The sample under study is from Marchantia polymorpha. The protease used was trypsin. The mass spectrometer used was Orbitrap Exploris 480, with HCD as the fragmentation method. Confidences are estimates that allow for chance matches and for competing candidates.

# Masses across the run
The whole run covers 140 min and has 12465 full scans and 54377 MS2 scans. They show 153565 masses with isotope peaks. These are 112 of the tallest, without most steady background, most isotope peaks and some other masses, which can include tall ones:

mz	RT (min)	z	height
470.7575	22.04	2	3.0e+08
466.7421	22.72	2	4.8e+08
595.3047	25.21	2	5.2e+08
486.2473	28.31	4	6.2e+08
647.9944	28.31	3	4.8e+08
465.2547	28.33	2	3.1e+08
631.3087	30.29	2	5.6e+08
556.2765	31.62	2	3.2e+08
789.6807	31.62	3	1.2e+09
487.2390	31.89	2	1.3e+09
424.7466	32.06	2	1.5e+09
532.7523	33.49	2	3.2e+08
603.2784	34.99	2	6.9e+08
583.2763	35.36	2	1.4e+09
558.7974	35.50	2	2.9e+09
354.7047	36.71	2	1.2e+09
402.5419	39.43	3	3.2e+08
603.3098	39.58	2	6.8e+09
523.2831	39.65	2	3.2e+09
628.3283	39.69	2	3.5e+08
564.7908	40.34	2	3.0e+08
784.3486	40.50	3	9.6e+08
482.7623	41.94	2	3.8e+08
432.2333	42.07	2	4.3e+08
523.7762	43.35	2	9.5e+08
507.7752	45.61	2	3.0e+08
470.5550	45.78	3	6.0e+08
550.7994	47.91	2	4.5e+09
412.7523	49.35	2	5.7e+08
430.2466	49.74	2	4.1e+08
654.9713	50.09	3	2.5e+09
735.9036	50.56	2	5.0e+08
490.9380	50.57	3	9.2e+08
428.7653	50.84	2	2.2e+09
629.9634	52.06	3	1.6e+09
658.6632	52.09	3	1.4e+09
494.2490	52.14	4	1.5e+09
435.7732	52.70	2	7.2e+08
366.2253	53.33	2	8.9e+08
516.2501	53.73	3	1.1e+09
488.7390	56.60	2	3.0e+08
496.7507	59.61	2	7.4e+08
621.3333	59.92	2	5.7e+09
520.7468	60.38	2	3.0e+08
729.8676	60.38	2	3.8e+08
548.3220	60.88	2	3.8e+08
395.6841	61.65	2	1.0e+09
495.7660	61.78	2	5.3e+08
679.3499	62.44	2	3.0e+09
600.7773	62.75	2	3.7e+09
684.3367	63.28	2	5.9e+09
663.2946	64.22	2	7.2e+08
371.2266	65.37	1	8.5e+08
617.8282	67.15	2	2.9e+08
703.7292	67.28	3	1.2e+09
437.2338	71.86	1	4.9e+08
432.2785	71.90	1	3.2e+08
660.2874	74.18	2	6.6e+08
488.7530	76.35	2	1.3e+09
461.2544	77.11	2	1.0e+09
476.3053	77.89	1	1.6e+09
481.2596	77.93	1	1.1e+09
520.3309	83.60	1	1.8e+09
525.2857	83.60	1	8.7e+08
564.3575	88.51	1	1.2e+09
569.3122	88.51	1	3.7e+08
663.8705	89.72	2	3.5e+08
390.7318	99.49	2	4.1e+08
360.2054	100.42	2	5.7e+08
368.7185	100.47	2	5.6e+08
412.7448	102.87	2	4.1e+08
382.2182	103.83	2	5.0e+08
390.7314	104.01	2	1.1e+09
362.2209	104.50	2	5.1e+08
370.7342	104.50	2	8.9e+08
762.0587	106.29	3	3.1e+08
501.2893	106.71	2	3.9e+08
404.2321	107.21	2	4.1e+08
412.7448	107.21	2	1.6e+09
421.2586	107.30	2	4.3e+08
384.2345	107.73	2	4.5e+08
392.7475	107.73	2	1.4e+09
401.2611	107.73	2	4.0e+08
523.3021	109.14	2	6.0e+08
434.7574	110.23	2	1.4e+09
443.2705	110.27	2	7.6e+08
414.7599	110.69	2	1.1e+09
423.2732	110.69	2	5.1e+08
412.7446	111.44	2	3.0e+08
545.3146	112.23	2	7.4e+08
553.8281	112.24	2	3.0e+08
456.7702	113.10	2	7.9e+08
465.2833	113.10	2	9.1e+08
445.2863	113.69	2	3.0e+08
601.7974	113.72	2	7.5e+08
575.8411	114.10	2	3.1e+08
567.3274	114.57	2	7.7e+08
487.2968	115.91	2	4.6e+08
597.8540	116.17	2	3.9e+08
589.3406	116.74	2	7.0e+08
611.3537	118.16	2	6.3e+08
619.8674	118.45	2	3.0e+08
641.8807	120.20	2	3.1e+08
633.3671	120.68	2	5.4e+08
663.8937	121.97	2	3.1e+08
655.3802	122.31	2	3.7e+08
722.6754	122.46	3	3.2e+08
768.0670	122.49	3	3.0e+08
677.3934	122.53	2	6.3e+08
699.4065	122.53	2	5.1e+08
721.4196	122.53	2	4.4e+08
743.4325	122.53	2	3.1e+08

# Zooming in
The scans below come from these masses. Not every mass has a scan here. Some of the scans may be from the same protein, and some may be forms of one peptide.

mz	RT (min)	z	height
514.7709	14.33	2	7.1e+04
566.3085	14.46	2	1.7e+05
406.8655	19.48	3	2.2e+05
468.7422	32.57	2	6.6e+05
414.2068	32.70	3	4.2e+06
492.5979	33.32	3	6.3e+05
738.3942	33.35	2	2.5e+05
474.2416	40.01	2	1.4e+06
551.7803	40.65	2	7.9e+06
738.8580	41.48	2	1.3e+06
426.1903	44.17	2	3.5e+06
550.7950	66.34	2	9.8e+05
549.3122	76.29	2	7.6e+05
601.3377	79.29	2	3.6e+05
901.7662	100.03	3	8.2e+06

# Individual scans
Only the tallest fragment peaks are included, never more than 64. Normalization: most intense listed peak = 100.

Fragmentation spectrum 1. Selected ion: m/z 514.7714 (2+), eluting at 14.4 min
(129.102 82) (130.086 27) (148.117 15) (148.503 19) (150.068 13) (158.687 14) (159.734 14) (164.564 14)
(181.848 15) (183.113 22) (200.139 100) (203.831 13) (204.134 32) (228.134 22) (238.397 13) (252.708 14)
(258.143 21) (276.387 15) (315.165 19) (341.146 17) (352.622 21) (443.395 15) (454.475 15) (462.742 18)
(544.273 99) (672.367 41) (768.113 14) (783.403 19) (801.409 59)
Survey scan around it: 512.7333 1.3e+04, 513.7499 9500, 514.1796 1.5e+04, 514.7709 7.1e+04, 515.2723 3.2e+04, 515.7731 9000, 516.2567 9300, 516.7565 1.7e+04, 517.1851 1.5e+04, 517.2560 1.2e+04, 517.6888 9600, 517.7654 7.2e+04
Proposed peptides: {"NLEKPNEGK": "90%"}
Protein: Uncharacterized protein (AXG93_1923s1790, A0A176VE06)
Interpreted peaks: 129.102 is y1-H2O | 130.086 is y1-NH3 | 200.139 is a2 | 204.134 is y2 | 228.134 is b2 | 258.143 is int(EK) | 315.165 is y3-H2O | 341.146 is int(PNE) | 544.273 is y5 | 672.367 is y6 | 783.403 is y7-H2O | 801.409 is y7

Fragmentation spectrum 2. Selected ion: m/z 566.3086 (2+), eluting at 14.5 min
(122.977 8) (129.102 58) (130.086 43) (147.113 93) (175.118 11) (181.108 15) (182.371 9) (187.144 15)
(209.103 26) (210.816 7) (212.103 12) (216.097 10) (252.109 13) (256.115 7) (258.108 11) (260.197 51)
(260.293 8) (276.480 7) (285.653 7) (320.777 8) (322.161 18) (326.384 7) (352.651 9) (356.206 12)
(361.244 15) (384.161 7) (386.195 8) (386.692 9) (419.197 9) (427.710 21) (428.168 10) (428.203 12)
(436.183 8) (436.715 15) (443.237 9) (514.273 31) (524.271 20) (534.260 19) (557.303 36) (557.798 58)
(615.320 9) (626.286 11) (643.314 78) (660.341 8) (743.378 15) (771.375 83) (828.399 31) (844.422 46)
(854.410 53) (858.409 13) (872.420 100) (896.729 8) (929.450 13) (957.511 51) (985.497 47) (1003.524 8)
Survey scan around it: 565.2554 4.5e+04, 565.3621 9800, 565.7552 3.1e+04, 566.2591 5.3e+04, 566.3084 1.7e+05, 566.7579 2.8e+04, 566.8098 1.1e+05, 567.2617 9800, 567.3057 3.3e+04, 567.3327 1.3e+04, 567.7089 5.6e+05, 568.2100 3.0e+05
Proposed peptides: {"RAQSAEQTLK": "99%"}
Protein: Uncharacterized protein (AXG93_3128s1140, A0A176WED1)
Interpreted peaks: 129.102 is y1-H2O | 130.086 is y1-NH3 | 147.113 is y1 | 216.097 is int(QS) | 258.108 is int(EQ) | 260.197 is y2 | 322.161 is b6++ | 356.206 is b3 | 361.244 is y3 | 386.195 is b7++ | 427.710 is b8-H2O++ | 428.203 is b8-NH3++ | 436.715 is b8++ | 443.237 is b4 | 514.273 is b5 | 557.303 is parent-H2O++ | 557.798 is parent-NH3++ | 615.320 is a6 | 626.286 is b6-NH3 | 643.314 is b6 | 743.378 is a7 | 771.375 is b7 | 844.422 is a8 | 854.410 is b8-H2O | 872.420 is b8 | 957.511 is a9 | 985.497 is b9

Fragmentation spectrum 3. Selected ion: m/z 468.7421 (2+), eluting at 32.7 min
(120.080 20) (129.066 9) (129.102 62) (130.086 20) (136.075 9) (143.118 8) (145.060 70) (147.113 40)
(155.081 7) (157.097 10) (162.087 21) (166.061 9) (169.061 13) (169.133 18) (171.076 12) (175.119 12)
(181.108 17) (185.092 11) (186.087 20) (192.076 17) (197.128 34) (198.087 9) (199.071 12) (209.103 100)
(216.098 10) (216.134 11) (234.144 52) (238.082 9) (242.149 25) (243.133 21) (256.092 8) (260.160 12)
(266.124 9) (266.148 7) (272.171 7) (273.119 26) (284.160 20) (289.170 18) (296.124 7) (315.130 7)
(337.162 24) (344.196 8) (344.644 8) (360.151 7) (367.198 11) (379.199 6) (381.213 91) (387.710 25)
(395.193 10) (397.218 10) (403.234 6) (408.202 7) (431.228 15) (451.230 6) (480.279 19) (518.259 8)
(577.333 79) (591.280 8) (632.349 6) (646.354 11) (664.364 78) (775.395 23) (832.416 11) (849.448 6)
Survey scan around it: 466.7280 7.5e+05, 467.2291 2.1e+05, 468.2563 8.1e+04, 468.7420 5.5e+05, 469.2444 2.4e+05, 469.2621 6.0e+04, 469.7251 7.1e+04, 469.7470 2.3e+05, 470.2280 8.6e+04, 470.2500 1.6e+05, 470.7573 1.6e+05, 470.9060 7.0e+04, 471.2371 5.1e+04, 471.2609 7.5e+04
Proposed peptides: {"SGQSPVFSK": "99%"}
Protein: 60S ribosomal protein L11 (Mp_6g18870, A0AAF6BTK7)
Interpreted peaks: 120.080 is imm F | 129.102 is y1-H2O | 130.086 is y1-NH3 | 145.060 is b2 | 147.113 is y1 | 157.097 is int(SP-CO) | 169.133 is int(PV-CO) | 185.092 is int(SP) | 186.087 is int(GQ) | 197.128 is int(PV) | 198.087 is int(QS-H2O) | 216.098 is int(QS) | 216.134 is y2-H2O | 234.144 is y2 | 256.092 is b3-NH3 | 266.148 is int(SPV-H2O) | 273.119 is b3 | 284.160 is int(SPV) | 289.170 is y5++ | 344.196 is int(PVF) | 360.151 is b4 | 381.213 is y3 | 387.710 is y7-H2O++ | 431.228 is int(SPVF) | 480.279 is y4 | 577.333 is y5 | 646.354 is y6-H2O | 664.364 is y6 | 775.395 is y7-NH3 | 832.416 is y8-NH3 | 849.448 is y8

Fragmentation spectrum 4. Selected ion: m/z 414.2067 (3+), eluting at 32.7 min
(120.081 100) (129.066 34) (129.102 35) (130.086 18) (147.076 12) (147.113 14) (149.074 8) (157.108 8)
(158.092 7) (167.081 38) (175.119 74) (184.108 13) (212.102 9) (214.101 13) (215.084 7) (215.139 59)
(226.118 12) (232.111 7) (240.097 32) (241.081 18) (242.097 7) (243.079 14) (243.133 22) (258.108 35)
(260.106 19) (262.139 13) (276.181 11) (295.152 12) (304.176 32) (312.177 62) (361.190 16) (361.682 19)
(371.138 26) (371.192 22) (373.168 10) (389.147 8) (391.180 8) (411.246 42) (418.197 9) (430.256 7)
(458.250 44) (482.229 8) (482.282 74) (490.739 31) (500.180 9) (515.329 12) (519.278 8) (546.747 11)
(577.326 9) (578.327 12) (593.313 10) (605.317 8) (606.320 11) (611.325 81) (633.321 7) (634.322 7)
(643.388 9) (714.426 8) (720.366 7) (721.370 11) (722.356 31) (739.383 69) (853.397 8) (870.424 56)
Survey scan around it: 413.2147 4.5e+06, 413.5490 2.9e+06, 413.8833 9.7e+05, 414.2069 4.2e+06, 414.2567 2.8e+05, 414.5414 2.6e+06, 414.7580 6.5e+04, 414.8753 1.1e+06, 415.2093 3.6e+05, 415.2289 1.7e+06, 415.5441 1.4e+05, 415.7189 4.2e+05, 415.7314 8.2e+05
Proposed peptides: {"IEQMQEAVHR": "99%"}
Protein: Uncharacterized protein (MARPO_0012s0190, A0A2R6XJF7)
Interpreted peaks: 157.108 is y1-H2O | 158.092 is y1-NH3 | 175.119 is y1 | 215.139 is a2 | 232.111 is int(QM-CO) | 240.097 is int(EQ-H2O) | 243.133 is b2 | 258.108 is int(EQ) | 260.106 is int(QM) | 295.152 is y2-NH3 | 312.177 is y2 | 361.190 is y6-H2O++ | 361.682 is y6-NH3++ | 371.138 is int(EQM-H2O) | 371.192 is b3 | 389.147 is int(EQM) | 411.246 is y3 | 482.282 is y4 | 490.739 is y8-H2O++ | 593.313 is y5-H2O | 611.325 is y5 | 721.370 is y6-H2O | 722.356 is y6-NH3 | 739.383 is y6 | 853.397 is y7-NH3 | 870.424 is y7
Further peaks fit a co-eluting peptide: RFPGFNKEDK (3+, m/z 413.21): 147.113 is y1 | 262.139 is y2 | 304.176 is b2 | 391.180 is y3 | 458.250 is b4 | 519.278 is y4 | 605.317 is b5 | 633.321 is y5

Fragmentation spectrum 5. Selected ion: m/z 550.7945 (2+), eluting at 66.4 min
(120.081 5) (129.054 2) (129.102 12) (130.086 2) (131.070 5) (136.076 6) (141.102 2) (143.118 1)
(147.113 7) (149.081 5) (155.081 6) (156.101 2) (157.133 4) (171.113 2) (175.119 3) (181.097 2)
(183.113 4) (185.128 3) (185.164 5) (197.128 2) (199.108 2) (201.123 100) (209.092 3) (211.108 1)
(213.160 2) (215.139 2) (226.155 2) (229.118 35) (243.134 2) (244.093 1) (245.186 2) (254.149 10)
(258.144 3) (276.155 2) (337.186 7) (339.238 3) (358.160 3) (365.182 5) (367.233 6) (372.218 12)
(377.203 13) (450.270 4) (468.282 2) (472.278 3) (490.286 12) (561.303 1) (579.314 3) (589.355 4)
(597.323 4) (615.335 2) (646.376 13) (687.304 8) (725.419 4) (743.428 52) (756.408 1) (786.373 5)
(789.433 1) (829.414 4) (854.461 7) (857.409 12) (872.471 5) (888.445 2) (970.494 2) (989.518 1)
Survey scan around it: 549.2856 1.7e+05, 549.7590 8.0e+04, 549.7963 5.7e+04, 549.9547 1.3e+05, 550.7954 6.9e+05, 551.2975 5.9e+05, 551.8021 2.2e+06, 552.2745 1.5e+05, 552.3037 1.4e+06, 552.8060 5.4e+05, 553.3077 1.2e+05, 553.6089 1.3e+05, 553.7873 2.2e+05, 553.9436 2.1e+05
Proposed peptides: {"DLEPGVLTEK": "99%"}
Protein: Uncharacterized protein (AXG93_1923s1790, A0A176VE06)
Interpreted peaks: 129.102 is y1-H2O | 130.086 is y1-NH3 | 147.113 is y1 | 155.081 is int(PG) | 185.164 is int(VL-CO) | 197.128 is int(LT-H2O) | 201.123 is a2 | 211.108 is b2-H2O | 213.160 is int(VL) | 215.139 is int(LT) | 229.118 is b2 | 243.134 is int(LE) | 254.149 is int(PGV) | 258.144 is y2-H2O | 276.155 is y2 | 358.160 is b3 | 367.233 is int(PGVL) | 372.218 is y7++ | 377.203 is y3 | 468.282 is int(PGVLT) | 472.278 is y4-H2O | 490.286 is y4 | 589.355 is y5 | 597.323 is int(PGVLTE) | 646.376 is y6 | 725.419 is y7-H2O | 743.428 is y7 | 854.461 is y8-H2O | 872.471 is y8

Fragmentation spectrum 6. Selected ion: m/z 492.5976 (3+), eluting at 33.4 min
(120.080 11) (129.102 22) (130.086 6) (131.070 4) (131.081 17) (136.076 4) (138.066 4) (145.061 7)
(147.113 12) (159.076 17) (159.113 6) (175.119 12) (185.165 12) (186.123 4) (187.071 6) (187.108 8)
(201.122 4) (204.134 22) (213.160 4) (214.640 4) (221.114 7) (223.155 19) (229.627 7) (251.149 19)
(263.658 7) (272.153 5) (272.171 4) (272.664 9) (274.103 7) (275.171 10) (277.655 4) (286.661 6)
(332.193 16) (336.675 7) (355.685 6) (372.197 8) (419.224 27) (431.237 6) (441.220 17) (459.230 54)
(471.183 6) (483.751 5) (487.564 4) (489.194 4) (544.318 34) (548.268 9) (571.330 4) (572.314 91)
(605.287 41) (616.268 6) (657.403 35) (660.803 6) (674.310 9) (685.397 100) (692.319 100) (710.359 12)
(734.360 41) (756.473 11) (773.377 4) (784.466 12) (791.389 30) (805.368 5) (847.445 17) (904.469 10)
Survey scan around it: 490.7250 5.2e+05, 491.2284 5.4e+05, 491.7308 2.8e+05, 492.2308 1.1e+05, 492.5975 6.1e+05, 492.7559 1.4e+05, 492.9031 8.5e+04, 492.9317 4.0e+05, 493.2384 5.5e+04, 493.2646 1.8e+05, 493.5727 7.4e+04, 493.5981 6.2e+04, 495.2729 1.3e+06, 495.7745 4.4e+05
Proposed peptides: {"RSQSILVSGESGAGK": "99%"}
Protein: Uncharacterized protein (MARPO_0012s0190, A0A2R6XJF7)
Interpreted peaks: 129.102 is y1-H2O | 130.086 is y1-NH3 | 145.061 is int(SG) | 147.113 is y1 | 159.076 is int(GE-CO) | 185.165 is int(LV-CO) | 186.123 is y2-H2O | 187.071 is int(GE) | 187.108 is y2-NH3 | 201.122 is int(SI) | 204.134 is y2 | 213.160 is int(LV) | 221.114 is b4-H2O++ | 274.103 is int(SGE) | 275.171 is y3 | 277.655 is b5-H2O++ | 286.661 is b5++ | 332.193 is y4 | 372.197 is b3 | 419.224 is y5 | 431.237 is a4 | 441.220 is b4-H2O | 459.230 is b4 | 544.318 is a5 | 548.268 is y6 | 572.314 is b5 | 605.287 is y7 | 657.403 is a6 | 674.310 is y8-H2O | 685.397 is b6 | 692.319 is y8 | 756.473 is a7 | 773.377 is y9-H2O | 784.466 is b7 | 791.389 is y9 | 904.469 is y10

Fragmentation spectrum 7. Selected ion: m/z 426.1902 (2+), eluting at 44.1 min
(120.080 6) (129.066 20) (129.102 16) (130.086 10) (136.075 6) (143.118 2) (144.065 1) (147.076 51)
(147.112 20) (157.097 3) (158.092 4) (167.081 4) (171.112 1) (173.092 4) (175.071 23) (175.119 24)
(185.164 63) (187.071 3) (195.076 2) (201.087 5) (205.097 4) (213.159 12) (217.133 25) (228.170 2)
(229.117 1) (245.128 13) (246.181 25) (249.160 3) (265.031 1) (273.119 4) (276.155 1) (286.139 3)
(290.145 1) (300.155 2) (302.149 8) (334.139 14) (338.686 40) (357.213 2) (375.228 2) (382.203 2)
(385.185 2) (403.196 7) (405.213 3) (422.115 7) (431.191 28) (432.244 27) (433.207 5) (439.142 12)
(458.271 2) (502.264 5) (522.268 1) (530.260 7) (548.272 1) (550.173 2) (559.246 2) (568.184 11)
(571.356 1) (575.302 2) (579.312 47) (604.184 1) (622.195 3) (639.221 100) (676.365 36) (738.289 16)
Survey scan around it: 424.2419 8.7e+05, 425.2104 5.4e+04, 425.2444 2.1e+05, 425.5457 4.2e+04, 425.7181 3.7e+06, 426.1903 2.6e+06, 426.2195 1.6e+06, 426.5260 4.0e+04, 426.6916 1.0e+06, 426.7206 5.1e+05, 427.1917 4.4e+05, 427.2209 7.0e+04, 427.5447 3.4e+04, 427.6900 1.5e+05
Proposed peptides: {"LVAEC[Methylthio]DR": "99%"}
Protein: Uncharacterized protein (MARPO_0012s0190, A0A2R6XJF7)
Interpreted peaks: 158.092 is y1-NH3 | 175.119 is y1 | 185.164 is a2 | 213.159 is b2 | 273.119 is y2-NH3 | 290.145 is y2 | 300.155 is int(VAE) | 422.115 is y3-NH3 | 439.142 is y3 | 550.173 is y4-H2O | 568.184 is y4 | 622.195 is y5-NH3 | 639.221 is y5 | 738.289 is y6

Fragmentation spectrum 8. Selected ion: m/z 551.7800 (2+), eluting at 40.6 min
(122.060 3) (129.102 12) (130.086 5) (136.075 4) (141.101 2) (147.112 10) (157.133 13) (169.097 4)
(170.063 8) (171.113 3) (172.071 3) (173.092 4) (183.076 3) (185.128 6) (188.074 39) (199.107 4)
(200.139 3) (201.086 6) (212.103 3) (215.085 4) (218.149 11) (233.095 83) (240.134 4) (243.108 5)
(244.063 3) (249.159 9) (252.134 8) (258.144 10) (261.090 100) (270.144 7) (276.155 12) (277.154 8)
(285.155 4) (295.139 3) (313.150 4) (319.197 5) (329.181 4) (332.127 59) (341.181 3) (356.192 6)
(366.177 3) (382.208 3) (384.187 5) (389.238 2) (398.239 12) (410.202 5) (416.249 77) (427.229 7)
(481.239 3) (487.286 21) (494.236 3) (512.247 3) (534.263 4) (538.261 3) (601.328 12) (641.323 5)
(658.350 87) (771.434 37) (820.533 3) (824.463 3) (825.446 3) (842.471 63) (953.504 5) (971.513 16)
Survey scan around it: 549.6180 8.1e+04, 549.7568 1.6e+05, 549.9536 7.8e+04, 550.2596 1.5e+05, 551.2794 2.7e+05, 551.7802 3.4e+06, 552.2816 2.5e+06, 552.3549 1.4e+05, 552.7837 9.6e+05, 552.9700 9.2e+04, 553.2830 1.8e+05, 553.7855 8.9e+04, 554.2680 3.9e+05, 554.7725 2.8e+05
Proposed peptides: no reliable match

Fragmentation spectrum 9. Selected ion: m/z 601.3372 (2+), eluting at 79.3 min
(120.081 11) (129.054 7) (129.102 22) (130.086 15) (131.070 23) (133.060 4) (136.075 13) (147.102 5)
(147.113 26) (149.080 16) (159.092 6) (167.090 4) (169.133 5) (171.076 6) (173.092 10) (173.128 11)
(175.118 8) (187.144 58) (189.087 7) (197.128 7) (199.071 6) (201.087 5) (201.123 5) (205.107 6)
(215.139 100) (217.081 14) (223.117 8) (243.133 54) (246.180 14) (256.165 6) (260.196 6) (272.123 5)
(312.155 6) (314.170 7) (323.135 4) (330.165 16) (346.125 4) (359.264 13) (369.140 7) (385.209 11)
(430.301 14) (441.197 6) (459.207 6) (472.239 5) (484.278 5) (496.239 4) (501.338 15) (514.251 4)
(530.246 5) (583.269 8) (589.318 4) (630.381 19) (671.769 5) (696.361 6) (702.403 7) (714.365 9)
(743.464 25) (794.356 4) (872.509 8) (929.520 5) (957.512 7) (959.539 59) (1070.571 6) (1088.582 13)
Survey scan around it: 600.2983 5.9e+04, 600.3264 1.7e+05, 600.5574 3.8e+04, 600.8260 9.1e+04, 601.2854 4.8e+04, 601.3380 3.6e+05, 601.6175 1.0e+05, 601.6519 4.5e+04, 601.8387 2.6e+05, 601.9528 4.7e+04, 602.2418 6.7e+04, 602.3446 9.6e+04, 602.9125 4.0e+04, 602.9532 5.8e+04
Proposed peptides: {"LESELEAALVK": "99%"}
Protein: Uncharacterized protein (AXG93_3128s1140, A0A176WED1)
Interpreted peaks: 129.102 is y1-H2O | 130.086 is y1-NH3 | 147.113 is y1 | 173.092 is int(EA-CO) | 189.087 is int(ES-CO) | 199.071 is int(ES-H2O) | 201.087 is int(EA) | 215.139 is a2 | 217.081 is int(ES) | 243.133 is b2 | 246.180 is y2 | 256.165 is int(AAL) | 272.123 is int(EAA) | 312.155 is b3-H2O | 314.170 is int(LEA) | 330.165 is b3 | 346.125 is int(ESE) | 359.264 is y3 | 385.209 is int(LEAA) | 430.301 is y4 | 441.197 is b4-H2O | 459.207 is b4 | 501.338 is y5 | 630.381 is y6 | 743.464 is y7 | 872.509 is y8 | 959.539 is y9 | 1070.571 is y10-H2O | 1088.582 is y10

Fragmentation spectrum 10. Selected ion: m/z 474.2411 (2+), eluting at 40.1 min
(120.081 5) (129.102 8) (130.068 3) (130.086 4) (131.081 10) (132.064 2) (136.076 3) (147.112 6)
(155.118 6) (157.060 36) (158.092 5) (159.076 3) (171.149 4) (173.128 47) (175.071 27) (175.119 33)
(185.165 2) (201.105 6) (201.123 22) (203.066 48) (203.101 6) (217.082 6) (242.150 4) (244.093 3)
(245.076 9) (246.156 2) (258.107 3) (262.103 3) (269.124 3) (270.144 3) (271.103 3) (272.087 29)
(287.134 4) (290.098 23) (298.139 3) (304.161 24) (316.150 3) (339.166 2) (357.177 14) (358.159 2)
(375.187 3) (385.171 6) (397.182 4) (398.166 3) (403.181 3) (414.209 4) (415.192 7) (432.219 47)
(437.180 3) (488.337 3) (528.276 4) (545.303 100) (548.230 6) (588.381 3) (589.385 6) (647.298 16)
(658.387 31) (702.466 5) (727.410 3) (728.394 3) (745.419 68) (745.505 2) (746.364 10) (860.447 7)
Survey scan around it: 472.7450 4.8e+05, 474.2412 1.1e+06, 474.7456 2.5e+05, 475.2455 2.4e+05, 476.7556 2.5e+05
Proposed peptides: {"SDSLIQER": "99%"}
Protein: Uncharacterized protein (MARPO_0012s0190, A0A2R6XJF7)
Interpreted peaks: 158.092 is y1-NH3 | 173.128 is int(SL-CO) | 175.071 is a2 | 175.119 is y1 | 201.123 is int(SL) | 203.066 is b2 | 242.150 is int(IQ) | 258.107 is int(QE) | 262.103 is a3 | 272.087 is b3-H2O | 287.134 is y2-NH3 | 290.098 is b3 | 298.139 is int(DSL-H2O) | 304.161 is y2 | 316.150 is int(DSL) | 375.187 is a4 | 385.171 is b4-H2O | 403.181 is b4 | 414.209 is y3-H2O | 415.192 is y3-NH3 | 432.219 is y3 | 528.276 is y4-NH3 | 545.303 is y4 | 658.387 is y5 | 727.410 is y6-H2O | 728.394 is y6-NH3 | 745.419 is y6 | 860.447 is y7

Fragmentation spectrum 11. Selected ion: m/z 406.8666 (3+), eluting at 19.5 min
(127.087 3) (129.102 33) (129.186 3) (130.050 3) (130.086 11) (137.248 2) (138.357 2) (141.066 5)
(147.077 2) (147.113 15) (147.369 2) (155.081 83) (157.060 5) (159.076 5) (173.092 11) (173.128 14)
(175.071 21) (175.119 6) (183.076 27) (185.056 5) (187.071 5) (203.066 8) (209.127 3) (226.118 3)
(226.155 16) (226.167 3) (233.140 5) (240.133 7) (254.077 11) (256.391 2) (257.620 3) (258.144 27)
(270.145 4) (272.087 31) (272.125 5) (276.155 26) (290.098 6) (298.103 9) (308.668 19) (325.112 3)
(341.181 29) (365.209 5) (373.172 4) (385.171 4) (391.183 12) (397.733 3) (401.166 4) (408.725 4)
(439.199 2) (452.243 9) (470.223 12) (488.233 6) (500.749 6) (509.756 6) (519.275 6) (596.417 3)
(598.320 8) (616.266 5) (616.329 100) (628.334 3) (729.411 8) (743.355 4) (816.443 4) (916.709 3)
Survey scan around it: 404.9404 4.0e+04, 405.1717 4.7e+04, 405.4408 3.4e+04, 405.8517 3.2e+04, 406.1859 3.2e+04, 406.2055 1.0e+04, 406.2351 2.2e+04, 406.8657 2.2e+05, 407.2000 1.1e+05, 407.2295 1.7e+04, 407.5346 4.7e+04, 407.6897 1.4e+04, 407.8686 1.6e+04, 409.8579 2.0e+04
Proposed peptides: {"EADSSIPKDEK": "99%"}
Protein: Uncharacterized protein (MARPO_0012s0190, A0A2R6XJF7)
Interpreted peaks: 129.102 is y1-H2O | 130.086 is y1-NH3 | 147.077 is int(SS-CO) | 147.113 is y1 | 157.060 is int(SS-H2O) | 159.076 is int(AD-CO) | 173.092 is a2 | 175.071 is int(SS) | 183.076 is b2-H2O | 185.056 is int(DS-H2O) | 187.071 is int(AD) | 203.066 is int(DS) | 226.155 is int(PK) | 258.144 is y2-H2O | 272.087 is int(DSS-H2O) | 276.155 is y2 | 290.098 is int(DSS) | 298.103 is b3-H2O | 308.668 is y5++ | 341.181 is int(PKD) | 365.209 is y6++ | 373.172 is y3-H2O | 391.183 is y3 | 408.725 is y7++ | 452.243 is y8++ | 470.223 is int(PKDE) | 500.749 is y9-H2O++ | 509.756 is y9++ | 519.275 is y4 | 598.320 is y5-H2O | 616.329 is y5 | 729.411 is y6 | 816.443 is y7

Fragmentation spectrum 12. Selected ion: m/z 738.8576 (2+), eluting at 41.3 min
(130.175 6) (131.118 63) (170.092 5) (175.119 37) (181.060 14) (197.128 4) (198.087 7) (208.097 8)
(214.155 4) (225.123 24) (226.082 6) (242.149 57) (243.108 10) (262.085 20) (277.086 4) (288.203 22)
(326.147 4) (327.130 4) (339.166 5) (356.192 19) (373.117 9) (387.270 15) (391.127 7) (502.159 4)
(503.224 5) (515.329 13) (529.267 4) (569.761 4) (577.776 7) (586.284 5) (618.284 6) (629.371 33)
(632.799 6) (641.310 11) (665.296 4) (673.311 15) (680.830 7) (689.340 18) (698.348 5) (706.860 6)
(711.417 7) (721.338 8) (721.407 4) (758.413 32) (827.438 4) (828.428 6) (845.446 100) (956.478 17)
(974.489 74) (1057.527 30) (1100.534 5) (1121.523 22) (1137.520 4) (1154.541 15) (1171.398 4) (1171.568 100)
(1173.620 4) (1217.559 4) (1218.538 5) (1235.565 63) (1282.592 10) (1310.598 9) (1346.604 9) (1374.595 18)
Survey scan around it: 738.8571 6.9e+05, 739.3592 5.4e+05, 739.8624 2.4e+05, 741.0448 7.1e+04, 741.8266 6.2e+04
Proposed peptides: {"LQNM[Oxidation]ESENQVLR": "99%"}
Protein: Uncharacterized protein (MARPO_0012s0190, A0A2R6XJF7)
Interpreted peaks: 175.119 is y1 | 214.155 is a2 | 225.123 is b2-NH3 | 242.149 is b2 | 243.108 is int(QN) | 262.085 is int(NM[Oxidation]) | 277.086 is int(M[Oxidation]E) | 288.203 is y2 | 339.166 is b3-NH3 | 356.192 is b3 | 373.117 is int(NM[Oxidation]E-H2O) | 387.270 is y3 | 391.127 is int(NM[Oxidation]E) | 503.224 is b4 | 515.329 is y4 | 586.284 is y10-CH4SO++ | 618.284 is y10++ | 629.371 is y5 | 673.311 is y11-H2O++ | 706.860 is parent-CH4SO++ | 758.413 is y6 | 827.438 is y7-H2O | 845.446 is y7 | 956.478 is y8-H2O | 974.489 is y8 | 1057.527 is y9-CH4SO | 1121.523 is y9 | 1171.568 is y10-CH4SO | 1217.559 is y10-H2O | 1218.538 is y10-NH3 | 1235.565 is y10 | 1346.604 is y11-NH3

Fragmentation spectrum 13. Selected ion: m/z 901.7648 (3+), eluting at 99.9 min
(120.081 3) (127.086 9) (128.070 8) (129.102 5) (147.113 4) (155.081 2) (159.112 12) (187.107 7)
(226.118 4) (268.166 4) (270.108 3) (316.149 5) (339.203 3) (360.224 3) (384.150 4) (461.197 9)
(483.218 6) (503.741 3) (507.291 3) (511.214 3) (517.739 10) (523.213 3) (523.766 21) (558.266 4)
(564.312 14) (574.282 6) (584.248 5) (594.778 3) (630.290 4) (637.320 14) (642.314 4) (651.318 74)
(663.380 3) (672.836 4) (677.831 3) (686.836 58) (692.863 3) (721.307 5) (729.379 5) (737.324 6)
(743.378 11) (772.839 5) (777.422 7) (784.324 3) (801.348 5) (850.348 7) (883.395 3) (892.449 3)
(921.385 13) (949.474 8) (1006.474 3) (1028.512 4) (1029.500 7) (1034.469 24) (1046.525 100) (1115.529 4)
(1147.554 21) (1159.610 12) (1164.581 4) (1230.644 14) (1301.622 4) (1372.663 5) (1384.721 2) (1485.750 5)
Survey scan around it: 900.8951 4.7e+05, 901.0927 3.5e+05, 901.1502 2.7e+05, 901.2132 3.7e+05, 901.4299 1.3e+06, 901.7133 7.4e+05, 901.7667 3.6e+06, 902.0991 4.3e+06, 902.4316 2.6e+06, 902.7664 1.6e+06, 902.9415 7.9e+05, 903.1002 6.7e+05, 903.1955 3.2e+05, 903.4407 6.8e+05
Proposed peptides: unknown

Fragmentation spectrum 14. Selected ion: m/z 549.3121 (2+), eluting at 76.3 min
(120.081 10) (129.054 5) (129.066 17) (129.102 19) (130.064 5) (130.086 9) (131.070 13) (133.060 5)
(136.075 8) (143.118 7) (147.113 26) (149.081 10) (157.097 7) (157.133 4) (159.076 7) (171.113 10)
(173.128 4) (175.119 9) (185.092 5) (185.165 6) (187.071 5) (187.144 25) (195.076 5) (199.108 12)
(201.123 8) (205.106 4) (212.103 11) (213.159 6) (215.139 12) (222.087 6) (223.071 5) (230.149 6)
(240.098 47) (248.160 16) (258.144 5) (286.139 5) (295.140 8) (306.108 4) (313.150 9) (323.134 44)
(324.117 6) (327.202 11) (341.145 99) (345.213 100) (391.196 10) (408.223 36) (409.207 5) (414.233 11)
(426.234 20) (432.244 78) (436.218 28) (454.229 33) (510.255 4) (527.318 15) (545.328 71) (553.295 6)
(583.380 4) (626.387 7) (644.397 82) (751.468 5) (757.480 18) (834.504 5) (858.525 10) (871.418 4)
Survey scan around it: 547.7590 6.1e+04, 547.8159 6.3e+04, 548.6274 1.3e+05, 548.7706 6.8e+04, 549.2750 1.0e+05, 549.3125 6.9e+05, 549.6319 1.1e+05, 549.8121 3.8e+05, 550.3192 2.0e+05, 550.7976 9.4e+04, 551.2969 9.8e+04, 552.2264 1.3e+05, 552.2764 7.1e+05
Proposed peptides: {"[Gln->pyro-Glu]-QQTLVLSPTK": "99%"}
Protein: Uncharacterized protein (MARPO_0012s0190, A0A2R6XJF7)
Interpreted peaks: 129.102 is y1-H2O | 130.086 is y1-NH3 | 147.113 is y1 | 157.097 is int(SP-CO) | 171.113 is int(PT-CO) | 173.128 is int(LS-CO) | 185.092 is int(SP) | 185.165 is int(LV-CO) | 187.144 is int(TL-CO) | 199.108 is int(PT) | 201.123 is int(LS) | 212.103 is a2 | 213.159 is int(LV) | 215.139 is int(TL) | 222.087 is b2-H2O | 223.071 is b2-NH3 | 230.149 is y2-H2O | 240.098 is b2 | 248.160 is y2 | 286.139 is int(SPT) | 313.150 is a3 | 323.134 is b3-H2O | 324.117 is b3-NH3 | 327.202 is y3-H2O | 341.145 is b3 | 345.213 is y3 | 414.233 is y4-H2O | 426.234 is a4 | 432.244 is y4 | 436.218 is b4-H2O | 454.229 is b4 | 527.318 is y5-H2O | 545.328 is y5 | 553.295 is b5 | 626.387 is y6-H2O | 644.397 is y6 | 757.480 is y7 | 858.525 is y8

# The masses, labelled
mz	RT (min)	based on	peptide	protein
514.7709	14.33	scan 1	NLEKPNEGK	Uncharacterized protein (A0A176VE06)
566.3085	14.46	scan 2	RAQSAEQTLK	Uncharacterized protein (A0A176WED1)
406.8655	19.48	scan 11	EADSSIPKDEK	Uncharacterized protein (A0A2R6XJF7)
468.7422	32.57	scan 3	SGQSPVFSK	60S ribosomal protein L11 (A0AAF6BTK7)
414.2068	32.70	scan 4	IEQMQEAVHR	Uncharacterized protein (A0A2R6XJF7)
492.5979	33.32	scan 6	RSQSILVSGESGAGK	Uncharacterized protein (A0A2R6XJF7)
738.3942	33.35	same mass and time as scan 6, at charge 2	RSQSILVSGESGAGK	Uncharacterized protein (A0A2R6XJF7)
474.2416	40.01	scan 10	SDSLIQER	Uncharacterized protein (A0A2R6XJF7)
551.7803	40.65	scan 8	unlabelled	-
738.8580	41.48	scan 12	LQNM[Oxidation]ESENQVLR	Uncharacterized protein (A0A2R6XJF7)
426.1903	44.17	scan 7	LVAEC[Methylthio]DR	Uncharacterized protein (A0A2R6XJF7)
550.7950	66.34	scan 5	DLEPGVLTEK	Uncharacterized protein (A0A176VE06)
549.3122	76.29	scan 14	[Gln->pyro-Glu]-QQTLVLSPTK	Uncharacterized protein (A0A2R6XJF7)
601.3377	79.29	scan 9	LESELEAALVK	Uncharacterized protein (A0A176WED1)
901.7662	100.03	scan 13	unlabelled	-

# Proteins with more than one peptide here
- Scans 1 and 5: 2 peptides of Uncharacterized protein (AXG93_1923s1790, A0A176VE06). These scans cover residues 588-597 and 604-612 of its 838 residues.
- Scans 2 and 9: 2 peptides of Uncharacterized protein (AXG93_3128s1140, A0A176WED1). These scans cover residues 162-172 and 228-237 of its 508 residues.
- Scans 4, 6, 7, 10, 11, 12 and 14: 7 peptides of Uncharacterized protein (MARPO_0012s0190, A0A2R6XJF7). These scans cover residues 147-161, 337-347, 940-947, 977-983, 1026-1035 and 1040-1061 of its 1836 residues.